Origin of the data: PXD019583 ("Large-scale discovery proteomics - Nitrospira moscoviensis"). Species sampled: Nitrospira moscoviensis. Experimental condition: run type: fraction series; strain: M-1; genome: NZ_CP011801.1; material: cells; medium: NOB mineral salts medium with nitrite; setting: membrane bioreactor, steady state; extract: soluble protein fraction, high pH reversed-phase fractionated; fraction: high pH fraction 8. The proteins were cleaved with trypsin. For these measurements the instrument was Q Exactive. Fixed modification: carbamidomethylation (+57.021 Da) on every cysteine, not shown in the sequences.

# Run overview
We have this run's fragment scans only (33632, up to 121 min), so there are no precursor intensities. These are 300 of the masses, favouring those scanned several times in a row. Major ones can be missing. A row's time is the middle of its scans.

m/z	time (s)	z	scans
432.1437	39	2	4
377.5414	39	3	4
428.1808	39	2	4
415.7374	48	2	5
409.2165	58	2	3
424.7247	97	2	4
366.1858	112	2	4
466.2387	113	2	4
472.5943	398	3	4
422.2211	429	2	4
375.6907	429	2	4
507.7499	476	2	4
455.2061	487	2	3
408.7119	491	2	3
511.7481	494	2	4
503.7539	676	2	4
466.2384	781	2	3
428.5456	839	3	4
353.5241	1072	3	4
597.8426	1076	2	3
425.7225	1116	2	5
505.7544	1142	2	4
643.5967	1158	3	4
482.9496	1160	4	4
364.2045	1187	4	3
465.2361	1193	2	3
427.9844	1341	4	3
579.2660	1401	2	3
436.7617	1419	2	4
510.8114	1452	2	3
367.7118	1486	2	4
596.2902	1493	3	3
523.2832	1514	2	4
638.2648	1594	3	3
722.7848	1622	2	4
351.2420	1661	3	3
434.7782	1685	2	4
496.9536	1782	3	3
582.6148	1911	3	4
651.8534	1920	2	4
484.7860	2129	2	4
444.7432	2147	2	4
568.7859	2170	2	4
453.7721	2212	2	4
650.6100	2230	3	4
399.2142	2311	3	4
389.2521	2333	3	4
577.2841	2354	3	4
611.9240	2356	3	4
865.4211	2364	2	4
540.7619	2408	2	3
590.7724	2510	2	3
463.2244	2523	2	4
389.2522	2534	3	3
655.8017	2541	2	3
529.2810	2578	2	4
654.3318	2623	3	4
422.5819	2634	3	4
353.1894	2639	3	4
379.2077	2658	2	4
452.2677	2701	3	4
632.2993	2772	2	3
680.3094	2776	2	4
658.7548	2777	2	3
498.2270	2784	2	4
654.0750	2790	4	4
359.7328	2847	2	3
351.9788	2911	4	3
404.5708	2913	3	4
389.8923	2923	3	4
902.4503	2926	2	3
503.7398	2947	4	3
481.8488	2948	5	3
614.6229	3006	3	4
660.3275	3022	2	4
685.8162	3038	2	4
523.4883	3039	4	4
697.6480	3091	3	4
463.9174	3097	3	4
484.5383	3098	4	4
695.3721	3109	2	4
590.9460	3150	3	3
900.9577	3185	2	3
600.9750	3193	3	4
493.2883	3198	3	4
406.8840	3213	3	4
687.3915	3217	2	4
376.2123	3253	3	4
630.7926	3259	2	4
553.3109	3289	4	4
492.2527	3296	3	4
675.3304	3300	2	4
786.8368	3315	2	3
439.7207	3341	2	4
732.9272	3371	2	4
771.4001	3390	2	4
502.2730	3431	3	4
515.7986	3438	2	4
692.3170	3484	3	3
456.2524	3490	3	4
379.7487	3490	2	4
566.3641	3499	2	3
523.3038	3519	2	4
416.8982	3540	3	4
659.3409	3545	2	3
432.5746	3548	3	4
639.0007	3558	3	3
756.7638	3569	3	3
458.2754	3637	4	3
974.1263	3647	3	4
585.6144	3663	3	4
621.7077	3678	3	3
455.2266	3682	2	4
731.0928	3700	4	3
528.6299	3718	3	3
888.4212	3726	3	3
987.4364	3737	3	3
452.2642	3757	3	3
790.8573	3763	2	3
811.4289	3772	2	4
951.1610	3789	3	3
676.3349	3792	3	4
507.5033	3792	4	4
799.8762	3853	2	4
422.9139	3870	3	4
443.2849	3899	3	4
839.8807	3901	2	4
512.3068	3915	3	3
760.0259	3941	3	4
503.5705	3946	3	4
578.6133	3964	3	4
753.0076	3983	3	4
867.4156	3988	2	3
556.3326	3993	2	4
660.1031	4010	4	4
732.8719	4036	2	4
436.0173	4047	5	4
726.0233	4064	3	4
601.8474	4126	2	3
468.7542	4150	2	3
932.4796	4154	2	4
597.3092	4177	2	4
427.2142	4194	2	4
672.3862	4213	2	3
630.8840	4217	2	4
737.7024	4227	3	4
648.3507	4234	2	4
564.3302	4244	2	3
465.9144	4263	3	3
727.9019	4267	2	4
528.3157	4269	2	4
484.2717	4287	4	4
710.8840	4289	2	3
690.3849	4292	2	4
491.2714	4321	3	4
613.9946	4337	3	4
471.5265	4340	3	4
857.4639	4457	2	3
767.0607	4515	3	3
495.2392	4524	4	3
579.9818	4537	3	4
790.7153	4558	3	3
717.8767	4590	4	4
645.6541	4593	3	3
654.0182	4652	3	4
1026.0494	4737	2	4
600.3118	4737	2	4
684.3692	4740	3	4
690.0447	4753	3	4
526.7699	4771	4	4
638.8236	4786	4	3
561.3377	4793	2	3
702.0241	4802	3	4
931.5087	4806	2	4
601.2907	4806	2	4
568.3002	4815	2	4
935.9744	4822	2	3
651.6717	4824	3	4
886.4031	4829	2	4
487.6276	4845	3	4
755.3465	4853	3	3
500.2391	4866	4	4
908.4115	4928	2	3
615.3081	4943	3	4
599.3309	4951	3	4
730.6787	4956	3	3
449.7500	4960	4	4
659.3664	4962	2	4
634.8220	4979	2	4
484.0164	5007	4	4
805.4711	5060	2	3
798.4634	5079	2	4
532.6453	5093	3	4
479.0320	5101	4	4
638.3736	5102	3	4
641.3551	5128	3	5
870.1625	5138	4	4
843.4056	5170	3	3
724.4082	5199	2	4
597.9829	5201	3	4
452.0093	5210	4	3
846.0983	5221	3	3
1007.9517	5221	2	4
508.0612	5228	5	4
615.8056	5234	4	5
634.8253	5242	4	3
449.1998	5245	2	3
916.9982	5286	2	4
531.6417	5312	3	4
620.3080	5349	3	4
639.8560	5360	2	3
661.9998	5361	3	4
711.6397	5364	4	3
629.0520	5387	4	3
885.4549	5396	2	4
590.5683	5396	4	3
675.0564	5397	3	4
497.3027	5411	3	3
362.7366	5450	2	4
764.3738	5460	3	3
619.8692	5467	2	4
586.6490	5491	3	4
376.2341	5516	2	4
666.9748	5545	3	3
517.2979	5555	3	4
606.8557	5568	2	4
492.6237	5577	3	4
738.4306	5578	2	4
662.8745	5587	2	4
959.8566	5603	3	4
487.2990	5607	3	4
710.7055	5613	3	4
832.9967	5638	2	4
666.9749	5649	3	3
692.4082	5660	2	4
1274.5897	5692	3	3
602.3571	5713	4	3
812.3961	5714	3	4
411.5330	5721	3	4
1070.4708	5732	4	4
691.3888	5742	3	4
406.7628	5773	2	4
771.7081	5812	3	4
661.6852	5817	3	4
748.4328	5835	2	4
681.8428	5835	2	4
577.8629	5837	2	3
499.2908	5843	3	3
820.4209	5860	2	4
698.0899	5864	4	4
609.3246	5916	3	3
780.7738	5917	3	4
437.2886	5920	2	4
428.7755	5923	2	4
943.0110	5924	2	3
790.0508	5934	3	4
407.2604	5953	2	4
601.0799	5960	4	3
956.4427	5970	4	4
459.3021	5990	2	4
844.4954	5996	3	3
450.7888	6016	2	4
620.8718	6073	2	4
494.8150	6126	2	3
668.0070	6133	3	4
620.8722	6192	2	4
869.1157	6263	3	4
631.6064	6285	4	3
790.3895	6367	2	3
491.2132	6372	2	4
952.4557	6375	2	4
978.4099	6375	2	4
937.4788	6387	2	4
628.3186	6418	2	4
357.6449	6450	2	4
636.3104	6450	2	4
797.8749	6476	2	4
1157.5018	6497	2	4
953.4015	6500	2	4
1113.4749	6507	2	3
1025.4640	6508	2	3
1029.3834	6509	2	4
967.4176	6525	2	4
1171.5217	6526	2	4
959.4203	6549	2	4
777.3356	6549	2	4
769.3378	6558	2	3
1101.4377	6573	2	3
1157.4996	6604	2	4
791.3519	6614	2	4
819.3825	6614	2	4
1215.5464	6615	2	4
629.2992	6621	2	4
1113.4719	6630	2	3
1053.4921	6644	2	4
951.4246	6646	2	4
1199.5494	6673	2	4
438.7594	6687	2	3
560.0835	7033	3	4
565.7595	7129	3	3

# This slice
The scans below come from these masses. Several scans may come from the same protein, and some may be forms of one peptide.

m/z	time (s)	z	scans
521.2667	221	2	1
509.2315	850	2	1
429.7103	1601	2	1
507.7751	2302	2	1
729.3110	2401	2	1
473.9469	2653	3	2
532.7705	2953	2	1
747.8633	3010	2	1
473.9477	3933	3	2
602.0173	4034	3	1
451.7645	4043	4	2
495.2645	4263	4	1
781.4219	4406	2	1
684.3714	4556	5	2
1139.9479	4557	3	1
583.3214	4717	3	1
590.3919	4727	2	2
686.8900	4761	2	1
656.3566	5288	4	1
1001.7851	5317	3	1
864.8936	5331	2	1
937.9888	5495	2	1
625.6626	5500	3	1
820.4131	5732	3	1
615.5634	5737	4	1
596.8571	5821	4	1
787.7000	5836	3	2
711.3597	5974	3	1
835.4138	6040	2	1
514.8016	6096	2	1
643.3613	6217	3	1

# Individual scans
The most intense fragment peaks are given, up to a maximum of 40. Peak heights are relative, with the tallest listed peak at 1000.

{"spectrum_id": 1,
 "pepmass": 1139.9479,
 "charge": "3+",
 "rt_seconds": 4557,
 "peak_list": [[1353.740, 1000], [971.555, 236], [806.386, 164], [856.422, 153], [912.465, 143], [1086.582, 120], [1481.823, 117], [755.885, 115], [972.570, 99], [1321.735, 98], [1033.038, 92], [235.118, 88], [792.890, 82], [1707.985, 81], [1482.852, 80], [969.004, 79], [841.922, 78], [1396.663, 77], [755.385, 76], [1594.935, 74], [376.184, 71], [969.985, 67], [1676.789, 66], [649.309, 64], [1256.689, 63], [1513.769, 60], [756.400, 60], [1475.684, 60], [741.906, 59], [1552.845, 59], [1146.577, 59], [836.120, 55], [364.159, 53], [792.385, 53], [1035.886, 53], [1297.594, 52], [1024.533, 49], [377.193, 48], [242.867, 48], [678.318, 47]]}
Fragment annotation:
971.56  y11+
1086.58  y12+ +D
1256.69  y14+ +AV
1353.74  y15+ +P
1481.82  y16+ +K
1594.94  y17+ +L
1707.99  y18+ +L
972.57  y20++ +HV
678.32  b7+
806.39  b16++
912.47  b18++ +VL
969.00  b19++ +L
1033.04  b20++ +K
1024.53  b20-NH3++
235.12  PH internal
364.16  PHE internal
Proposed sequence: GGSIPHEVHGLFGGEHVLLKPAVDGTGIIAGGAVR
Estimated probability: 0.90
From: Small ribosomal subunit protein uS5 (rpsE, A0A0K2G9K2)

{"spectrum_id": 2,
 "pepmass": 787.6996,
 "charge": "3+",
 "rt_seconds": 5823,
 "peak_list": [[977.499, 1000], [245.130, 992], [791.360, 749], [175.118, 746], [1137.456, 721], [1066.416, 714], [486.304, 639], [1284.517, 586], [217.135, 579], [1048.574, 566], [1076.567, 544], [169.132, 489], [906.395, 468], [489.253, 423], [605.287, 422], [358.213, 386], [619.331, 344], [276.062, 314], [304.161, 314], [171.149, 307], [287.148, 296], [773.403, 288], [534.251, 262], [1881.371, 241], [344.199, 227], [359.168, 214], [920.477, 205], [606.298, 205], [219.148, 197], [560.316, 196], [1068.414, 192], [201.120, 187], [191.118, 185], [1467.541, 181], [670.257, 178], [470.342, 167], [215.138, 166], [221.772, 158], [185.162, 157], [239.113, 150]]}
Fragment annotation:
175.12  y1+ +R
304.16  y2+ +E
534.25  y4+ +TE
605.29  y5+ +A
791.36  y6+ +W
906.40  y7+ +D
1066.42  y8+ +C
1137.46  y9+ +A
1284.52  y10+ +F
201.12  b3++ +FRP
619.33  b5+ +AF
773.40  b7+ +PG
920.48  b8+ +F
977.50  b9+ +G
489.25  b9++
1076.57  b10+ +V
287.15  b2-NH3+
1048.57  a10+
217.14  FP-CO internal
245.13  FP internal
276.06  CD internal
359.17  WAT internal
Proposed sequence: FRPAFPGFGVFACDWATEER as its M+1 isotope
Estimated probability: 0.99
From: Protein argonaute (NITMOv2_3729, A0A0K2GGQ5)

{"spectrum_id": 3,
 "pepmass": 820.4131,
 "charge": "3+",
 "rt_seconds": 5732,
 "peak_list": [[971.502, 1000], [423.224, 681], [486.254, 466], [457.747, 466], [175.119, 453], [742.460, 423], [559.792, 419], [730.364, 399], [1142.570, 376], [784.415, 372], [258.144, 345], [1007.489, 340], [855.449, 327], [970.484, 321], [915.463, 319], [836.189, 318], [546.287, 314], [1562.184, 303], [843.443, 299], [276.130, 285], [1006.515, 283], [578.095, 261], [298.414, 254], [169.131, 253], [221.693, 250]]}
Fragment annotation:
423.22  y3+ +FEK
784.42  y6+ +FTL
855.45  y7+ +A
970.48  y8+ +D
1142.57  y10+ +TA
730.36  b6+
843.44  b7+ +L
457.75  b8++ +A
971.50  b9+ +G
486.25  b9++
559.79  b10++ +F
258.14  y2-H2O+
Proposed sequence: LHHDQVLAGFAGATADAFTLFEK
Estimated probability: 0.90
From: ATP-dependent protease subunit HslV (hslV, A0A0K2G6S8)

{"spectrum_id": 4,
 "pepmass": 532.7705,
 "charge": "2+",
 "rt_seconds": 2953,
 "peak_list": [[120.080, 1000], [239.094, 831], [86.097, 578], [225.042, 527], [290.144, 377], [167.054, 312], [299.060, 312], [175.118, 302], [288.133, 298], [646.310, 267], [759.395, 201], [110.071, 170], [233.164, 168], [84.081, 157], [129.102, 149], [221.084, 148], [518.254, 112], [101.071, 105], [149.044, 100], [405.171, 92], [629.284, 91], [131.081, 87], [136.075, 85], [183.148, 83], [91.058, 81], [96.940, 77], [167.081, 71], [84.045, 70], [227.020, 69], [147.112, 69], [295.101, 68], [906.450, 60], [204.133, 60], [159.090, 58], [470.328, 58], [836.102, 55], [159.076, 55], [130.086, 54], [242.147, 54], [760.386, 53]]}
Fragment annotation:
175.12  y1+ +R
290.14  y2+ +D
405.17  y3+ +D
518.25  y4+ +I
646.31  y5+ +Q
759.40  y6+ +L
159.08  b2+ +GT
629.28  y5-NH3+
288.13  b3-H2O+
131.08  a2+
242.15  LQ internal
84.05  imm(Q-NH3)
86.10  imm(L/I)
101.07  imm(Q)
120.08  imm(F)
Proposed sequence: GTFLQIDDR
Estimated probability: 0.99
From: Protein argonaute (NITMOv2_3729, A0A0K2GGQ5)

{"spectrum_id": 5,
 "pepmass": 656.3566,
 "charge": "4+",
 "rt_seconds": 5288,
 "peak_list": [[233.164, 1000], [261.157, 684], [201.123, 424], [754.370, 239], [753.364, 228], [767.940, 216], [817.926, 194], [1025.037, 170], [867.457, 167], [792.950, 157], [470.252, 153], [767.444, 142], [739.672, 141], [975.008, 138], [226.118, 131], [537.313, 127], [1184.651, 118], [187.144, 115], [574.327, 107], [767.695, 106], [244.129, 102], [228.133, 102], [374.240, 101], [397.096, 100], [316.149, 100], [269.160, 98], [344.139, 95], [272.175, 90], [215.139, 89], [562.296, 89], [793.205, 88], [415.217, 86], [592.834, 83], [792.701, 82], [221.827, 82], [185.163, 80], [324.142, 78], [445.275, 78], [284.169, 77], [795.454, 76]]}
Fragment annotation:
445.28  y4+
817.93  y14++
867.46  y15++ +V
1025.04  y18++ +TDV
261.16  b2+ +LF
374.24  b3+ +I
244.13  y2-NH3+
233.16  a2+
316.15  TDV internal
415.22  TDVV internal
Proposed sequence: LFISLTDVVINDKDRSDFVAINK
Estimated probability: 0.90
From: Uncharacterized protein (NITMOv2_4189, A0A0K2GI85)

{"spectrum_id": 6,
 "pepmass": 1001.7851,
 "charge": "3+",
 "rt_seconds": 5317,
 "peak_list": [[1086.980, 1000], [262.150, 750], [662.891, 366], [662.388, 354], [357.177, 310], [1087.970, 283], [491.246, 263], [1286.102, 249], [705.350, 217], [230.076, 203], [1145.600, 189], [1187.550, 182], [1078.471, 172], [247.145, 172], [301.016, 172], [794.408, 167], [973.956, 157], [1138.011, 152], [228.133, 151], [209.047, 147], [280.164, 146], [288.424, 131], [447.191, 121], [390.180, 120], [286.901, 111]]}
Fragment annotation: none made
Proposed sequence: unidentified

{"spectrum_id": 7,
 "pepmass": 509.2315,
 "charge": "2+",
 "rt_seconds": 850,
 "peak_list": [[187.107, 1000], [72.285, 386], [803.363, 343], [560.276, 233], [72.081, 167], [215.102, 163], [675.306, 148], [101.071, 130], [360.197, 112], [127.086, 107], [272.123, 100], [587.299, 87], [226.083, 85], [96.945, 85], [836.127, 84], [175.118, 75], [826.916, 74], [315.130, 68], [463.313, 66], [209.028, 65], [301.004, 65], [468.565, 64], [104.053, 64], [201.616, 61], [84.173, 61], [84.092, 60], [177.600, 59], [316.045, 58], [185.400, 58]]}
Fragment annotation:
175.12  y1+ +R
360.20  y3+ +QG
560.28  y5+ +AE
675.31  y6+ +D
803.36  y8+ +GA
215.10  b2+ +DV
272.12  b3+ +G
187.11  a2+
315.13  EQG internal
72.08  imm(V)
101.07  imm(Q)
Proposed sequence: DVGADAEQGR
Estimated probability: 0.99
From: Phytoene synthase (crtB, A0A0K2GA75)

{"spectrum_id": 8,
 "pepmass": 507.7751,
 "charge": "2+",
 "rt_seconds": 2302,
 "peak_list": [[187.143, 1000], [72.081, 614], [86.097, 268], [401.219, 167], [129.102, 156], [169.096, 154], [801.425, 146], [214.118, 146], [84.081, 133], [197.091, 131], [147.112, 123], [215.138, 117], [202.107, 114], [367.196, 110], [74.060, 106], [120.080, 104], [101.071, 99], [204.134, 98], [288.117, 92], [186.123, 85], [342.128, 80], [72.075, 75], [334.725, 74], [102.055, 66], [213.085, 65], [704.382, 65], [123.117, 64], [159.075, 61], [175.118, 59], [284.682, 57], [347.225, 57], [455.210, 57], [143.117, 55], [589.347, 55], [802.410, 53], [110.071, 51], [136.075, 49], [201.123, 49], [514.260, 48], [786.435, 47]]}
Fragment annotation:
147.11  y1+ +K
347.23  y3+ +SL
589.35  y5+ +EL
704.38  y6+ +D
801.43  y7+ +P
401.22  y7++
214.12  b2+ +VN
129.10  y1-H2O+
197.09  b2-NH3+
186.12  a2+
342.13  PDE internal
455.21  PDEL internal
72.08  imm(V)
84.08  imm(K-NH3)
86.10  imm(L/I)
102.06  imm(E)
Proposed sequence: VNPDELSLK
Estimated probability: 0.99
From: Small ribosomal subunit protein uS5 (rpsE, A0A0K2G9K2)

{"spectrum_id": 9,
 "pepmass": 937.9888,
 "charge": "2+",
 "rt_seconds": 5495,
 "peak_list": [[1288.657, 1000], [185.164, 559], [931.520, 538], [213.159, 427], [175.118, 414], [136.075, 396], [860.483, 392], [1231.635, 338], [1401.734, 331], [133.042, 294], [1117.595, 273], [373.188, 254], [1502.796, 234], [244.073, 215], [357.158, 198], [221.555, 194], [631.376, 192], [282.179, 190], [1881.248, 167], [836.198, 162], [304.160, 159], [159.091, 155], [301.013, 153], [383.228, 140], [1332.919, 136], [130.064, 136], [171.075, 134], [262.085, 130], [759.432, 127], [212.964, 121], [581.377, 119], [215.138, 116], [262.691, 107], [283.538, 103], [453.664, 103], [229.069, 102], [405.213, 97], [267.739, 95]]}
Fragment annotation:
175.12  y1+ +R
304.16  y2+ +E
631.38  y5+ +TLL
759.43  y6+ +Q
860.48  y7+ +T
931.52  y8+ +A
1117.60  y9+ +W
1231.64  y10+ +N
1288.66  y11+ +G
1401.73  y12+ +L
1502.80  y13+ +T
213.16  b2+ +LV
373.19  b3+ +C
185.16  a2+
215.14  TL internal
244.07  CT-H2O internal
262.09  CT internal
133.04  imm(C(cam))
159.09  imm(W)
Proposed sequence: LVCTLGNWATQTLLER
Estimated probability: 0.99
From: Type-4 uracil-DNA glycosylase (udgA, A0A0K2GAD7)

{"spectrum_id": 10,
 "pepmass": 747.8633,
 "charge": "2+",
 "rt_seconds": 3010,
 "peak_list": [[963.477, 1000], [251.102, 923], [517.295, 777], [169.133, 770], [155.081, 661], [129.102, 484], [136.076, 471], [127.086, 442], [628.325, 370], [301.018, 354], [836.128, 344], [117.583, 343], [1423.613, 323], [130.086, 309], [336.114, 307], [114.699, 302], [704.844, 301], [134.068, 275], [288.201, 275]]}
Fragment annotation:
517.30  y5+
963.48  y9+
336.11  b3+ +DYG
129.10  y1-H2O+
130.09  y1-NH3+
628.33  y6-NH3+
251.10  a2+
127.09  GP-CO internal
155.08  GP internal
136.08  imm(Y)
Proposed sequence: DYGPVGFNQPTTAK
Estimated probability: 0.60
Could also be: another sequence or form, 0.40
From: Protein argonaute (NITMOv2_3729, A0A0K2GGQ5), if the peptide is right

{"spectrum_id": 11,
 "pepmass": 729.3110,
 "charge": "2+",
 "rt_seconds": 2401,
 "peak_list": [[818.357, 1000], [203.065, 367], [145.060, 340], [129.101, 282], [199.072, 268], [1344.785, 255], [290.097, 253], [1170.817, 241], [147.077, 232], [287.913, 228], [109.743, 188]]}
Fragment annotation:
203.07  b2+ +SD
Proposed sequence: SDEFTVESDCIR
Estimated probability: 0.25
Could also be: another sequence or form, 0.75
From: Uncharacterized protein (NITMOv2_1708, A0A0K2GB04), if the peptide is right

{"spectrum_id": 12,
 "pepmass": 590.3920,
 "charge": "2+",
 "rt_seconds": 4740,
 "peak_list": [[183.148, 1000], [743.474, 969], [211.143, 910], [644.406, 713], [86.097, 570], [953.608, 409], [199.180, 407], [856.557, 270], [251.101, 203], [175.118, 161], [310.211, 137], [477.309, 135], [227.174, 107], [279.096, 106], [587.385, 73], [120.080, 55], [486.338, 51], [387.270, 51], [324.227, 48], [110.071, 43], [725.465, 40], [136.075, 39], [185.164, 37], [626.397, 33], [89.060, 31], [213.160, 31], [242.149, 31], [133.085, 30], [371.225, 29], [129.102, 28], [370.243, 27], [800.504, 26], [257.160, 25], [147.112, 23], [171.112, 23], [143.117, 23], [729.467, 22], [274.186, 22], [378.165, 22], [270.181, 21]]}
Fragment annotation:
175.12  y1+ +R
274.19  y2+ +V
387.27  y3+ +L
486.34  y4+ +V
587.39  y5+ +T
644.41  y6+ +G
743.47  y7+ +V
856.56  y8+ +L
953.61  y9+ +P
477.31  y9++
227.17  b2+ +LL
324.23  b3+ +P
257.16  y2-NH3+
370.24  y3-NH3+
626.40  y6-H2O+
725.47  y7-H2O+
199.18  a2+
183.15  LP-CO internal
185.16  LV-CO internal
211.14  LP internal
213.16  LV internal
270.18  LVG internal
310.21  PLV internal
371.23  LVGT internal
86.10  imm(L/I)
Proposed sequence: LLPLVGTVLVR
Estimated probability: 0.99
From: KOW domain-containing protein (NITMOv2_3301, A0A0K2GFR2)

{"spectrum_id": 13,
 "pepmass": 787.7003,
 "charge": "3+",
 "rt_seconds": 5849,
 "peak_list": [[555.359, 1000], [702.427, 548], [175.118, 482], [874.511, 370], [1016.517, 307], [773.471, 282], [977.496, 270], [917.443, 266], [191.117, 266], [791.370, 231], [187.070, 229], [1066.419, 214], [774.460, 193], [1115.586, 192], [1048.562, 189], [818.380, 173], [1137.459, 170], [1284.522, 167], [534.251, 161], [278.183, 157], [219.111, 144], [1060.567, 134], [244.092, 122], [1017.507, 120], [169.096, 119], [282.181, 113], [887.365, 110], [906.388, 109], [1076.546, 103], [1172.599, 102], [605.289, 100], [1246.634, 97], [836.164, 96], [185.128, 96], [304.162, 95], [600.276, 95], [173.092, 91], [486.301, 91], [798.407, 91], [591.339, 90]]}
Fragment annotation:
175.12  y1+ +R
304.16  y2+ +E
534.25  y4+ +TE
605.29  y5+ +A
791.37  y6+ +W
906.39  y7+ +D
1066.42  y8+ +C
1137.46  y9+ +A
1284.52  y10+ +F
977.50  b9+
1076.55  b10+ +V
1048.56  a10+
Proposed sequence: FRPAFPGFGVFACDWATEER as its M+1 isotope
Estimated probability: 0.99
From: Protein argonaute (NITMOv2_3729, A0A0K2GGQ5)

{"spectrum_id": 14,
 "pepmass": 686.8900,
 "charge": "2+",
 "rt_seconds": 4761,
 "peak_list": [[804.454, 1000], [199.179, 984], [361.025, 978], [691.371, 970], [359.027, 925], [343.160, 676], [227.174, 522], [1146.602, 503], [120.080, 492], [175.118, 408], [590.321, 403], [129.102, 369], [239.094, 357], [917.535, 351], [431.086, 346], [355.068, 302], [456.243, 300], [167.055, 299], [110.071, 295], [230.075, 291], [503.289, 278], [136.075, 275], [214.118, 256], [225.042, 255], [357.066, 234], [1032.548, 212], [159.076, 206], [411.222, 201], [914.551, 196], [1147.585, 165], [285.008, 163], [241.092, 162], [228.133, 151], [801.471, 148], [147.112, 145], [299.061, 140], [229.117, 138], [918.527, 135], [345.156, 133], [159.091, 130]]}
Fragment annotation:
175.12  y1+ +R
503.29  y5+
590.32  y6+ +S
691.37  y7+ +T
804.45  y8+ +L
917.54  y9+ +L
1146.60  y11+ +ND
227.17  b2+ +LL
456.24  b4+ +ND
199.18  a2+
343.16  LND internal
Proposed sequence: LLNDLLTSAGLSR
Estimated probability: 0.99
From: Type-4 uracil-DNA glycosylase (udgA, A0A0K2GAD7)

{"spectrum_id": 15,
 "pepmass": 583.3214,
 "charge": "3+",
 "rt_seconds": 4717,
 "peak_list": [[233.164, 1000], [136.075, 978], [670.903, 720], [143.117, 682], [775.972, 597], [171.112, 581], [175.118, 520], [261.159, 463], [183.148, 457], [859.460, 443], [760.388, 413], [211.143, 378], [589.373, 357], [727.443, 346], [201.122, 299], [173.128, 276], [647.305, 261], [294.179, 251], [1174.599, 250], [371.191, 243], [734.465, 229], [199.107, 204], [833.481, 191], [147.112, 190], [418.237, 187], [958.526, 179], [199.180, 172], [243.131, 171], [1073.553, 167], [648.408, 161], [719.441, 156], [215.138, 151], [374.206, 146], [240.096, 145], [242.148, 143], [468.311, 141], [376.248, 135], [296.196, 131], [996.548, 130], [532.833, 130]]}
Fragment annotation:
175.12  y1+ +R
418.24  y3+ +KD
647.31  y5+ +ND
760.39  y6+ +I
859.46  y7+ +V
958.53  y8+ +V
1073.55  y9+ +D
1174.60  y10+ +T
261.16  b2+ +LF
233.16  a2+
Proposed sequence: LFISLTDVVINDKDR
Estimated probability: 0.99
From: Uncharacterized protein (NITMOv2_4189, A0A0K2GI85)

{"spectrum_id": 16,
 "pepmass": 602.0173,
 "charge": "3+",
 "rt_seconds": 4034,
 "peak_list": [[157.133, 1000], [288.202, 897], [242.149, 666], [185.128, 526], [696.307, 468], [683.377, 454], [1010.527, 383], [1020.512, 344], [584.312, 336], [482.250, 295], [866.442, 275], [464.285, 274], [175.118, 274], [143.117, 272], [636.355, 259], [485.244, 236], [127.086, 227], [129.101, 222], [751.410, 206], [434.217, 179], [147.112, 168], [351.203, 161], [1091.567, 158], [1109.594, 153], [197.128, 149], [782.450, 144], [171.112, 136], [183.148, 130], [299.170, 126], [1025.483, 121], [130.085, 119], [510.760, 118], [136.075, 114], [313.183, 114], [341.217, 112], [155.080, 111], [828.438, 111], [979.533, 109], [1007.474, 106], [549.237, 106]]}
Fragment annotation:
175.12  y1+ +R
288.20  y2+ +L
1010.53  y9+
1109.59  y10+ +V
185.13  b2+ +AL
242.15  b3+ +G
157.13  a2+
299.17  GIAG internal
313.18  VVGG internal
341.22  AGLV internal
Proposed sequence: ALGIAGLVVGGIHDKDLR
Estimated probability: 0.90
From: KOW domain-containing protein (NITMOv2_3301, A0A0K2GFR2)

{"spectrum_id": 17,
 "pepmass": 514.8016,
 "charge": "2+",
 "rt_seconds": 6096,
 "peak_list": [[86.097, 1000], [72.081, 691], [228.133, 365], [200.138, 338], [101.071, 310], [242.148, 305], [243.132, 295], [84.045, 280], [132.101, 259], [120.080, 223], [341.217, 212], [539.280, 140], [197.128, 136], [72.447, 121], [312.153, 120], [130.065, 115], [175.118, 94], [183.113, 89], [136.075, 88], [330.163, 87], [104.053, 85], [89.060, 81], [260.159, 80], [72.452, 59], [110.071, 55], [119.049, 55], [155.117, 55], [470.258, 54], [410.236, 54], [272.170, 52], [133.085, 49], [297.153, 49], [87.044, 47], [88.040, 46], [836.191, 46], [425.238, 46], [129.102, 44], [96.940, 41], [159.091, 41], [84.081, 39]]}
Fragment annotation:
132.10  y1+ +L
260.16  y2+ +Q
228.13  b2+ +NL
341.22  b3+ +I
470.26  b4+ +E
242.15  y2-H2O+
243.13  y2-NH3+
539.28  b5-H2O+
200.14  a2+
312.15  IES-H2O internal
330.16  IES internal
72.08  imm(V)
84.05  imm(E-H2O)
86.10  imm(L/I)
101.07  imm(Q)
Proposed sequence: NLIESIVQL
Estimated probability: 0.99
From: Uncharacterized protein (NITMOv2_4189, A0A0K2GI85)

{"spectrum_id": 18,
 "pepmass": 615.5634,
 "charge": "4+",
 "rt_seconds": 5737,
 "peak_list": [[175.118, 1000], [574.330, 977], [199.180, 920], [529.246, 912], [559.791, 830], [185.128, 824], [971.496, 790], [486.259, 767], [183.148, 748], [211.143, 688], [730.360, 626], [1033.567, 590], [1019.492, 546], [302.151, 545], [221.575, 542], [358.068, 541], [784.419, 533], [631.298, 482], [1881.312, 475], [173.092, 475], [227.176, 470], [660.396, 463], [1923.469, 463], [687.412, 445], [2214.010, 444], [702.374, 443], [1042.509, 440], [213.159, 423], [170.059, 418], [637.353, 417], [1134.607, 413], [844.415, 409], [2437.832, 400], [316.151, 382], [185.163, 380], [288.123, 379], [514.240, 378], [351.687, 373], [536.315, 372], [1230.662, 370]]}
Same neutral mass as scan 3, in a different charge state and at about the same time. Recurring here: that scan's b6+, b9+, b9++, b10++ and y6+.
Fragment annotation:
536.32  y4+
637.35  y5+ +T
784.42  y6+ +F
631.30  b5+
316.15  b5++
730.36  b6+ +V
971.50  b9+ +LAG
486.26  b9++
559.79  b10++ +F
Proposed sequence: LHHDQVLAGFAGATADAFTLFEK
Estimated probability: 0.90
From: ATP-dependent protease subunit HslV (hslV, A0A0K2G6S8)

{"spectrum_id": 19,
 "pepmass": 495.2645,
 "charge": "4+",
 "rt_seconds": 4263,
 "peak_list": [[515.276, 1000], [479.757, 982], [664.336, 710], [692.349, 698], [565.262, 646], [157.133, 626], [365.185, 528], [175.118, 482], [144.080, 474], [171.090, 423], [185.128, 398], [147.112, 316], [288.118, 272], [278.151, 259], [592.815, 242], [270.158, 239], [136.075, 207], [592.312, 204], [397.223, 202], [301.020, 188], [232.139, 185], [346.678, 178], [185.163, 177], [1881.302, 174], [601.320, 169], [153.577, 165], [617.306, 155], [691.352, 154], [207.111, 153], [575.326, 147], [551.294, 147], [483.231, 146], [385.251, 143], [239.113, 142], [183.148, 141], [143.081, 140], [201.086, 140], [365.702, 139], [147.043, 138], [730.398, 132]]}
Fragment annotation:
147.11  y1+ +K
278.15  y2+ +M
365.19  y3+ +S
565.26  y5+ +AE
664.34  y6+ +V
185.13  b2+ +AL
730.40  b7+
365.70  b7++
479.76  b9++ +LD
515.28  b10++ +A
601.32  b12++ +AT
592.31  b12-H2O++
157.13  a2+
143.08  AA internal
201.09  AE internal
288.12  AES internal
592.82  b12-H2O++ iso1
Proposed sequence: ALLHHSALDAATIVAESMK
Estimated probability: 0.99
From: ATP-dependent protease subunit HslV (hslV, A0A0K2G6S8)

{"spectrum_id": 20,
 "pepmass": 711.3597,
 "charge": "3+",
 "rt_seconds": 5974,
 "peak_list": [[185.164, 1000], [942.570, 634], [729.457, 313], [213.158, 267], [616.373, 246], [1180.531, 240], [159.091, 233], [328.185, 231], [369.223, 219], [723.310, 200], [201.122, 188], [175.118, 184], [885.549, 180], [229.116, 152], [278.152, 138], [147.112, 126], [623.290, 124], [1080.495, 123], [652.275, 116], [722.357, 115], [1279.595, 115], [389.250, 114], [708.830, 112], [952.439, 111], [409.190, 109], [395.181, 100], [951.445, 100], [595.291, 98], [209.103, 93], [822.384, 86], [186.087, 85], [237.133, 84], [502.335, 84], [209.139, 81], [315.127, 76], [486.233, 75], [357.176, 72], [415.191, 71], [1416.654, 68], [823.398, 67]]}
Fragment annotation:
147.11  y1+ +K
1279.60  b12+
1416.65  b13+ +H
708.83  b13++
159.09  imm(W)
Proposed sequence: FNFCALVVVGDGHGWVGIGK
Estimated probability: 0.60
Could also be: another sequence or form, 0.40
From: Small ribosomal subunit protein uS5 (rpsE, A0A0K2G9K2), if the peptide is right

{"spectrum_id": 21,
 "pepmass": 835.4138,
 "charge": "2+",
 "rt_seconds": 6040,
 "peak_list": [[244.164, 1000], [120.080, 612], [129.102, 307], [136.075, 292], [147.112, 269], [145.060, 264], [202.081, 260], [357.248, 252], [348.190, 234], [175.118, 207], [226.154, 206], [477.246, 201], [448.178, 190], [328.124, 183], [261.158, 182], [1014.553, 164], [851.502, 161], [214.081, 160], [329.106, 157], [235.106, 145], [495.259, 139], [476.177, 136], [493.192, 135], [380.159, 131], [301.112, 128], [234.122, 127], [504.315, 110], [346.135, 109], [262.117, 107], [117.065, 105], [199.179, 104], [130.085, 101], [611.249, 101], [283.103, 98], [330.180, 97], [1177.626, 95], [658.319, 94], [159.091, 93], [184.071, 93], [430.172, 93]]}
Fragment annotation:
147.11  y1+ +K
244.16  y2+ +P
357.25  y3+ +L
504.32  y4+ +F
851.50  y7+ +SFL
1014.55  y8+ +Y
1177.63  y9+ +Y
145.06  b2+ +SG
346.14  b4+ +SN
129.10  y1-H2O+
130.09  y1-NH3+
226.15  y2-H2O+
214.08  b3-H2O+
328.12  b4-H2O+
329.11  b4-NH3+
476.18  b5-NH3+
117.07  a2+
184.07  SN-H2O internal
202.08  SN internal
234.12  NF-CO internal
235.11  SF internal
261.16  FL internal
262.12  NF internal
330.18  SFL-H2O internal
348.19  SFL internal
495.26  SFLF internal
120.08  imm(F)
136.08  imm(Y)
Proposed sequence: SGSNFYYSFLFLPK
Estimated probability: 0.99
From: Phytoene synthase (crtB, A0A0K2GA75)

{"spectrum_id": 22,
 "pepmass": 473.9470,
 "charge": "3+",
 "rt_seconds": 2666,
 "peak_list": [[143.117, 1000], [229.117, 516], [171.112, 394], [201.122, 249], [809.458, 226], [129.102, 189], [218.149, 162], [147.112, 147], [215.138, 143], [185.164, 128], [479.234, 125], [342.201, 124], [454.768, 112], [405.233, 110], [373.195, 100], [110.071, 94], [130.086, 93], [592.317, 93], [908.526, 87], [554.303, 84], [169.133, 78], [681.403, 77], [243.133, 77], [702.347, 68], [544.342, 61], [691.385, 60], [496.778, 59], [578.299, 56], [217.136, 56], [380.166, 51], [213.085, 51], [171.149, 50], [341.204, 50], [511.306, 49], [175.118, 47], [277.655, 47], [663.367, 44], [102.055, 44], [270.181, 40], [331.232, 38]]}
Fragment annotation:
147.11  y1+ +K
218.15  y2+ +A
331.23  y3+ +I
544.34  y5+ +NV
681.40  y6+ +H
341.20  y6++
809.46  y8+ +GA
405.23  y8++
908.53  y9+ +V
454.77  y9++
511.31  y10++ +L
171.11  b2+ +AV
270.18  b3+ +V
129.10  y1-H2O+
130.09  y1-NH3+
201.12  y2-NH3+
143.12  a2+
215.14  EL-CO internal
229.12  VE internal
243.13  EL internal
342.20  VEL internal
380.17  GAHN internal
102.06  imm(E)
110.07  imm(H)
Proposed sequence: AVVELVGAHNVIAK
Estimated probability: 0.99
From: Small ribosomal subunit protein uS5 (rpsE, A0A0K2G9K2)

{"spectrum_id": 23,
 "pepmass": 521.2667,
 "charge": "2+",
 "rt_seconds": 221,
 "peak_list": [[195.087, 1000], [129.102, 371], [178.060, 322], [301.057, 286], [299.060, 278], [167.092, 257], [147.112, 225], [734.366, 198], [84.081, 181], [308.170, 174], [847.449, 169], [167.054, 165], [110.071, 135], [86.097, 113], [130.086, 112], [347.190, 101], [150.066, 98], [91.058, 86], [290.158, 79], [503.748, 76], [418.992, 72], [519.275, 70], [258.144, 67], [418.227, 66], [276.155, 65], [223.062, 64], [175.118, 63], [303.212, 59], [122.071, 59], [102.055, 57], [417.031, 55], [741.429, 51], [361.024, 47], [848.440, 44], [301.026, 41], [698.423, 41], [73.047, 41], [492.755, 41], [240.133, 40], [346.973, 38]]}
Fragment annotation:
147.11  y1+ +K
276.16  y2+ +E
347.19  y3+ +A
418.23  y4+ +A
519.28  y5+ +T
734.37  y7+ +SQ
847.45  y8+ +L
492.76  y9++ +H
195.09  b2+ +GH
308.17  b3+ +L
129.10  y1-H2O+
130.09  y1-NH3+
258.14  y2-H2O+
290.16  b3-H2O+
167.09  a2+
84.08  imm(K-NH3)
86.10  imm(L/I)
102.06  imm(E)
110.07  imm(H)
Proposed sequence: GHLSQTAAEK
Estimated probability: 0.99
From: Urease subunit alpha (ureC, A0A0K2G9Q9)

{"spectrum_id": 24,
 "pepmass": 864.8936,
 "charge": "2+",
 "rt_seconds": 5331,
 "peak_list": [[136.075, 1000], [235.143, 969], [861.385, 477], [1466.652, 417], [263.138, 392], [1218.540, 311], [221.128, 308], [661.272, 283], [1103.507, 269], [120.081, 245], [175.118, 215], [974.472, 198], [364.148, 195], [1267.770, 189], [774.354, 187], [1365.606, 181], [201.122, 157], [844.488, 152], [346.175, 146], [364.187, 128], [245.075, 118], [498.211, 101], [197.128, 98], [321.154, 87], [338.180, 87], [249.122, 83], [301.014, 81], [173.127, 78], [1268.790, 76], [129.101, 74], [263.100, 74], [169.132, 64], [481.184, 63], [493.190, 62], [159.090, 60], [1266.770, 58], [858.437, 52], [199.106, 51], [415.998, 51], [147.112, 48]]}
Fragment annotation:
175.12  y1+ +R
338.18  y2+ +Y
498.21  y3+ +C
661.27  y4+ +Y
774.35  y5+ +L
861.39  y6+ +S
974.47  y7+ +L
1103.51  y8+ +E
1218.54  y9+ +D
1365.61  y10+ +F
1466.65  y11+ +T
263.14  b2+ +YV
364.19  b3+ +T
321.15  y2-NH3+
481.18  y3-NH3+
346.18  b3-H2O+
235.14  a2+
173.13  VT-CO internal
201.12  VT internal
221.13  TF-CO internal
245.08  DE internal
249.12  TF internal
263.10  FD internal
364.15  TFD internal
493.19  TFDE internal
120.08  imm(F)
136.08  imm(Y)
Proposed sequence: YVTFDELSLYCYR
Estimated probability: 0.99
From: Phytoene synthase (crtB, A0A0K2GA75)

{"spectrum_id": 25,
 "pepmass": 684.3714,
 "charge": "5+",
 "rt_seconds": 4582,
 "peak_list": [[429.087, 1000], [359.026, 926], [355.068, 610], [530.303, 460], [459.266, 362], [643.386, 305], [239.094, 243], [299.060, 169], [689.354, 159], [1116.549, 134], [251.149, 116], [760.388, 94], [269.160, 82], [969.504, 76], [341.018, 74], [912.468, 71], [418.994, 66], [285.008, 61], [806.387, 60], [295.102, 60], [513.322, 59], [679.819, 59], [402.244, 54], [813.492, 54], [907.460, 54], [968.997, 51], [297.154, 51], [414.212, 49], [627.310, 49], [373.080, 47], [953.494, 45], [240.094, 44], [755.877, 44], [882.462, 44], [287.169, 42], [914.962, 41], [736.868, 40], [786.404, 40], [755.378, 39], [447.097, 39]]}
Same neutral mass as scan 1, at another charge and at about the same time. Recurring here: that scan's b16++, b18++ and b19++.
Fragment annotation:
402.24  y4+
459.27  y5+ +G
530.30  y6+ +A
643.39  y7+ +I
813.49  y9+ +GI
806.39  b16++
912.47  b18++ +VL
969.00  b19++ +L
297.15  b4-H2O+
969.50  b19++ iso1
Proposed sequence: GGSIPHEVHGLFGGEHVLLKPAVDGTGIIAGGAVR
Estimated probability: 0.60
Could also be: another sequence or form, 0.40
From: Small ribosomal subunit protein uS5 (rpsE, A0A0K2G9K2), if the peptide is right

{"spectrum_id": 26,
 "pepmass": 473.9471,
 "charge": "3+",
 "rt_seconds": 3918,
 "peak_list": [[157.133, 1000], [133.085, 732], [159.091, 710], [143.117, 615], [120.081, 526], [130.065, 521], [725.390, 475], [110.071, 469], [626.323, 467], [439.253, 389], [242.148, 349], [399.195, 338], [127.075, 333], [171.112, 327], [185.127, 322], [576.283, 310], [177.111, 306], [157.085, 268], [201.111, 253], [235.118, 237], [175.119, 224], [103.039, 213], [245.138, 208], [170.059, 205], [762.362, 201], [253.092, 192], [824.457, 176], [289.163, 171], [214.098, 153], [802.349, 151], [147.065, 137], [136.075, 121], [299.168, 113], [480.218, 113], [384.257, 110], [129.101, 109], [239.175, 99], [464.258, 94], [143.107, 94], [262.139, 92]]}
Against scan 16, this peptide measures about 384.21 Da lighter. Shared peaks include that scan's b2+ and b3+. Moved by the same mass: scan 16's y9+ to 626.32 (y6+ here), y10+ to 725.39 (y7+ here).
Fragment annotation:
262.14  y2+ +DK
399.20  y3+ +H
626.32  y6+ +GGI
725.39  y7+ +V
824.46  y8+ +V
185.13  b2+ +AL
242.15  b3+ +G
129.10  y1-H2O+
157.13  a2+
299.17  GIAG internal
110.07  imm(H)
Proposed sequence: ALGIAGLVVGGIHDK
Estimated probability: 0.99
From: KOW domain-containing protein (NITMOv2_3301, A0A0K2GFR2)

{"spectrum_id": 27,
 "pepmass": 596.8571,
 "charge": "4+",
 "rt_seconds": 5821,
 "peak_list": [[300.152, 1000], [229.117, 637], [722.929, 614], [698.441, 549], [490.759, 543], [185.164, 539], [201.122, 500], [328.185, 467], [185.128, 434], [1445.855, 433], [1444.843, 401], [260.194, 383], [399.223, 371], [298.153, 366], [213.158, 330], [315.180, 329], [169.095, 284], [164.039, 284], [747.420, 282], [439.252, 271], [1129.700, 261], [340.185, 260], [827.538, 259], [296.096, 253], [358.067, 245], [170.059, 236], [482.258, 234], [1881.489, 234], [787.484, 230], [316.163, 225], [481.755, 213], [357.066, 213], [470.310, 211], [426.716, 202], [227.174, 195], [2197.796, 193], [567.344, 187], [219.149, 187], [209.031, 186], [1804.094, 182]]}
Fragment annotation:
260.19  y2+ +LK
698.44  y6+
1129.70  y10+
1444.84  y13+ +PAF
722.93  y13++
185.13  b2+ +LA
300.15  b3+ +D
316.16  PAF internal
328.19  DLV internal
340.19  PEI internal
399.22  ADLV internal
439.25  PEIV internal
1445.86  y13+ iso1
Proposed sequence: LADLVLWKPAFFGVKPEIVLK as its M+1 isotope
Estimated probability: 0.90
From: Urease subunit alpha (ureC, A0A0K2G9Q9)

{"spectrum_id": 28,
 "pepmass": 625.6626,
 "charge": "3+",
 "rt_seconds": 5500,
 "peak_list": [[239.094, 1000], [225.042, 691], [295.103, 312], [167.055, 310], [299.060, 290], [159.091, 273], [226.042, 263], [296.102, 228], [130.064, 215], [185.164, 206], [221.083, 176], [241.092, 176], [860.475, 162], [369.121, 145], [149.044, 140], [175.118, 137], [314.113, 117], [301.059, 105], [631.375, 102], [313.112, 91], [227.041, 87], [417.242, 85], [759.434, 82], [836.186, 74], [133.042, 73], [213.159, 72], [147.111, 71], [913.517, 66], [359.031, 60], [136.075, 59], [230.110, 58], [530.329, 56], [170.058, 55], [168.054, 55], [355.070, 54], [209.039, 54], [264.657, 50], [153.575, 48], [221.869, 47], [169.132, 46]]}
Same neutral mass as scan 9, in a different charge state and at about the same time. Recurring here: that scan's b2+, y1+, y5+, y6+ and y7+.
Fragment annotation:
175.12  y1+ +R
417.24  y3+ +LE
530.33  y4+ +L
631.38  y5+ +T
759.43  y6+ +Q
860.48  y7+ +T
213.16  b2+ +LV
913.52  y8-H2O+
185.16  a2+
133.04  imm(C(cam))
159.09  imm(W)
Proposed sequence: LVCTLGNWATQTLLER
Estimated probability: 0.90
From: Type-4 uracil-DNA glycosylase (udgA, A0A0K2GAD7)

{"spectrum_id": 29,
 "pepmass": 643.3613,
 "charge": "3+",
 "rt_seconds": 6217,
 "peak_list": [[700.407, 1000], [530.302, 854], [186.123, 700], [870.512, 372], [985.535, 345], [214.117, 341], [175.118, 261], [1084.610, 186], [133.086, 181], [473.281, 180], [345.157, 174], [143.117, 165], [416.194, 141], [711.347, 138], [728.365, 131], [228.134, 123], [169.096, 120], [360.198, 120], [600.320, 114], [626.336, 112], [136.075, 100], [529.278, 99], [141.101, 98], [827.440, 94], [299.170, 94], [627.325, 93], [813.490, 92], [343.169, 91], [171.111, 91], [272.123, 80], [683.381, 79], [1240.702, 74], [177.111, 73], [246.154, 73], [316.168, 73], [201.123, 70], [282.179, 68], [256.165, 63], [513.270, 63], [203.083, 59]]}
Fragment annotation: none made
Proposed sequence: no confident match

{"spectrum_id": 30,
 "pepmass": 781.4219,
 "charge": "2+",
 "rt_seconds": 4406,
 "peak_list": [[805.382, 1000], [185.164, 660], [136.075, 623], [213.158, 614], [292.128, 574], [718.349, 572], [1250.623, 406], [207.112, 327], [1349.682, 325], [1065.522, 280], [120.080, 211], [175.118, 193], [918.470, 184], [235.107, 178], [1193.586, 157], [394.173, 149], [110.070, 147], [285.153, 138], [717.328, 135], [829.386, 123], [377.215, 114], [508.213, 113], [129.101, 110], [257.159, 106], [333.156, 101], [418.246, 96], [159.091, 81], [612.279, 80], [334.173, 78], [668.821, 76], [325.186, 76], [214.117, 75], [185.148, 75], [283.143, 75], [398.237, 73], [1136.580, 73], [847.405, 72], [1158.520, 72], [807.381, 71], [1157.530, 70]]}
Fragment annotation:
175.12  y1+ +R
805.38  y7+
918.47  y8+ +L
1065.52  y9+ +F
1136.58  y10+ +A
1193.59  y11+ +G
1250.62  y12+ +G
1349.68  y13+ +V
213.16  b2+ +IV
185.16  a2+
214.12  VGG internal
285.15  VGGA internal
333.16  GGAF internal
120.08  imm(F)
Proposed sequence: IVVGGAFLPAETMTR
Estimated probability: 0.99
From: KOW domain-containing protein (NITMOv2_3301, A0A0K2GFR2)
Further peaks fit a co-eluting peptide: AYGLYFEPLNCSK (2+, m/z 781.37): b2+ 235.11, b3+ 292.13, y3+ 394.17, y4+ 508.21, y6+ 718.35, y9+ 1157.53

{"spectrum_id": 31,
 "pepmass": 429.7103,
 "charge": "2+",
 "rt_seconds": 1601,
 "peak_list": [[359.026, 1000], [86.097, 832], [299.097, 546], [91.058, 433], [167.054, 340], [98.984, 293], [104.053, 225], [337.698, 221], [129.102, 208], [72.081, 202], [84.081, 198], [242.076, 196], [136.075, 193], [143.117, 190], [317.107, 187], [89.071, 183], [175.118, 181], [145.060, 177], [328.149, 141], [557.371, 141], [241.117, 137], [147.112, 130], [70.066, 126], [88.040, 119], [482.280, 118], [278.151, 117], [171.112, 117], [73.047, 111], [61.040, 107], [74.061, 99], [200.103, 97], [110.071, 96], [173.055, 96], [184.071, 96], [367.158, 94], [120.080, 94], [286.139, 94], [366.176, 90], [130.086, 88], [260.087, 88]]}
Fragment annotation:
147.11  y1+ +K
278.15  y2+ +M
200.10  b2+ +AQ
129.10  y1-H2O+
130.09  y1-NH3+
84.08  imm(K-NH3)
104.05  imm(M)
120.08  imm(F)
136.08  imm(Y)
Proposed sequence: AQAFYMK
Estimated probability: 0.90
From: Type-4 uracil-DNA glycosylase (udgA, A0A0K2GAD7)

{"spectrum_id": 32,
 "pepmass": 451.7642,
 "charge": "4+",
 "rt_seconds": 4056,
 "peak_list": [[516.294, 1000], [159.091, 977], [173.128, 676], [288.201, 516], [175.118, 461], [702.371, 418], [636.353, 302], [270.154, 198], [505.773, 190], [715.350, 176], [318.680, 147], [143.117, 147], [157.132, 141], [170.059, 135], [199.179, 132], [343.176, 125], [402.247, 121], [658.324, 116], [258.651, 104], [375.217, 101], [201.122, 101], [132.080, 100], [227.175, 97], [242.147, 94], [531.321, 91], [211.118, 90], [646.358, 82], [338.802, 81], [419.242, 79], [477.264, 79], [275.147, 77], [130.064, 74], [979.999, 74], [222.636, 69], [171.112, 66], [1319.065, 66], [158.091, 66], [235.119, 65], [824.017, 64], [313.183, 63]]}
Same neutral mass as scan 16, at another charge and at about the same time. Recurring here: scan 16's b3+, y1+ and y2+.
Fragment annotation:
175.12  y1+ +R
288.20  y2+ +L
531.32  y4+ +KD
646.36  y5+ +D
477.26  y8++ +GIH
505.77  y9++ +G
242.15  b3+ +ALG
158.09  y1-NH3+
157.13  a2+
313.18  VVGG internal
Proposed sequence: ALGIAGLVVGGIHDKDLR
Estimated probability: 0.90
From: KOW domain-containing protein (NITMOv2_3301, A0A0K2GFR2)

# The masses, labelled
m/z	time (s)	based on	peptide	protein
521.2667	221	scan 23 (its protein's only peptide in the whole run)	GHLSQTAAEK	ureC (rests on one peptide)
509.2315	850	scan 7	DVGADAEQGR	crtB
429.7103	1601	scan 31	AQAFYMK	udgA
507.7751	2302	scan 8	VNPDELSLK	rpsE
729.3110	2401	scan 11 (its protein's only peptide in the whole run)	SDEFTVESDCIR (only a guess)	Uncharacterized protein (A0A0K2GB04), if the peptide is right (rests on one peptide)
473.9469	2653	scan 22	AVVELVGAHNVIAK	rpsE
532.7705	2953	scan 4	GTFLQIDDR	Protein argonaute (A0A0K2GGQ5)
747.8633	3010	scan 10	DYGPVGFNQPTTAK (uncertain)	Protein argonaute (A0A0K2GGQ5), if the peptide is right
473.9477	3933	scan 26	ALGIAGLVVGGIHDK	KOW domain-containing protein (A0A0K2GFR2)
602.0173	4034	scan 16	ALGIAGLVVGGIHDKDLR	KOW domain-containing protein (A0A0K2GFR2)
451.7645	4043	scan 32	ALGIAGLVVGGIHDKDLR	KOW domain-containing protein (A0A0K2GFR2)
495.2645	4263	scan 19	ALLHHSALDAATIVAESMK	hslV
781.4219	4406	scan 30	IVVGGAFLPAETMTR	KOW domain-containing protein (A0A0K2GFR2)
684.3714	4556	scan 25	GGSIPHEVHGLFGGEHVLLKPAVDGTGIIAGGAVR (uncertain)	rpsE, if the peptide is right
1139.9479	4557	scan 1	GGSIPHEVHGLFGGEHVLLKPAVDGTGIIAGGAVR	rpsE
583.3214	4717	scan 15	LFISLTDVVINDKDR	Uncharacterized protein (A0A0K2GI85)
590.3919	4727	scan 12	LLPLVGTVLVR	KOW domain-containing protein (A0A0K2GFR2)
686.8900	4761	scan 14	LLNDLLTSAGLSR	udgA
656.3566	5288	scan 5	LFISLTDVVINDKDRSDFVAINK	Uncharacterized protein (A0A0K2GI85)
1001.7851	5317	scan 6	unlabelled	-
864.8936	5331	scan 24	YVTFDELSLYCYR	crtB
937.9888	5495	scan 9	LVCTLGNWATQTLLER	udgA
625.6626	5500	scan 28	LVCTLGNWATQTLLER	udgA
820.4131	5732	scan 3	LHHDQVLAGFAGATADAFTLFEK	hslV
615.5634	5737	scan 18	LHHDQVLAGFAGATADAFTLFEK	hslV
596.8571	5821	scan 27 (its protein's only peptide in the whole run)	LADLVLWKPAFFGVKPEIVLK as its M+1 isotope	ureC (rests on one peptide)
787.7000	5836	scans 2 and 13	FRPAFPGFGVFACDWATEER as its M+1 isotope	Protein argonaute (A0A0K2GGQ5)
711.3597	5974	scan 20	FNFCALVVVGDGHGWVGIGK (uncertain)	rpsE, if the peptide is right
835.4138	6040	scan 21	SGSNFYYSFLFLPK	crtB
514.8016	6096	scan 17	NLIESIVQL	Uncharacterized protein (A0A0K2GI85)
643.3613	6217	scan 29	unlabelled	-

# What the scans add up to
- Scans 1, 8 and 22: 3 peptides of Small ribosomal subunit protein uS5 (rpsE, A0A0K2G9K2). These scans cover residues 3-11 and 77-125 of its 169 residues. Scans 20 and 25 may belong here too.
- Scans 2, 4 and 13: 2 peptides of Protein argonaute (NITMOv2_3729, A0A0K2GGQ5). These scans cover residues 77-96 and 381-389 of its 480 residues. Scan 10 may belong here too.
- Scans 3, 18 and 19: 2 peptides of ATP-dependent protease subunit HslV (hslV, A0A0K2G6S8). These scans cover residues 42-64 and 140-158 of its 178 residues.
- Scans 5, 15 and 17: 3 peptides of Uncharacterized protein (NITMOv2_4189, A0A0K2GI85). These scans cover residues 42-73 of its 73 residues.
- Scans 7, 21 and 24: 3 peptides of Phytoene synthase (crtB, A0A0K2GA75). These scans cover residues 17-30, 116-128 and 167-176 of its 286 residues.
- Scans 9, 14, 28 and 31: 3 peptides of Type-4 uracil-DNA glycosylase (udgA, A0A0K2GAD7). These scans cover residues 65-77, 119-134 and 143-149 of its 216 residues.
- Scans 12, 16, 26, 30 and 32: 4 peptides of KOW domain-containing protein (NITMOv2_3301, A0A0K2GFR2). These scans cover residues 22-32, 193-207 and 210-227 of its 375 residues.
- Scans 23 and 27: 2 peptides of Urease subunit alpha (ureC, A0A0K2G9Q9). These scans cover residues 389-398 and 437-457 of its 575 residues.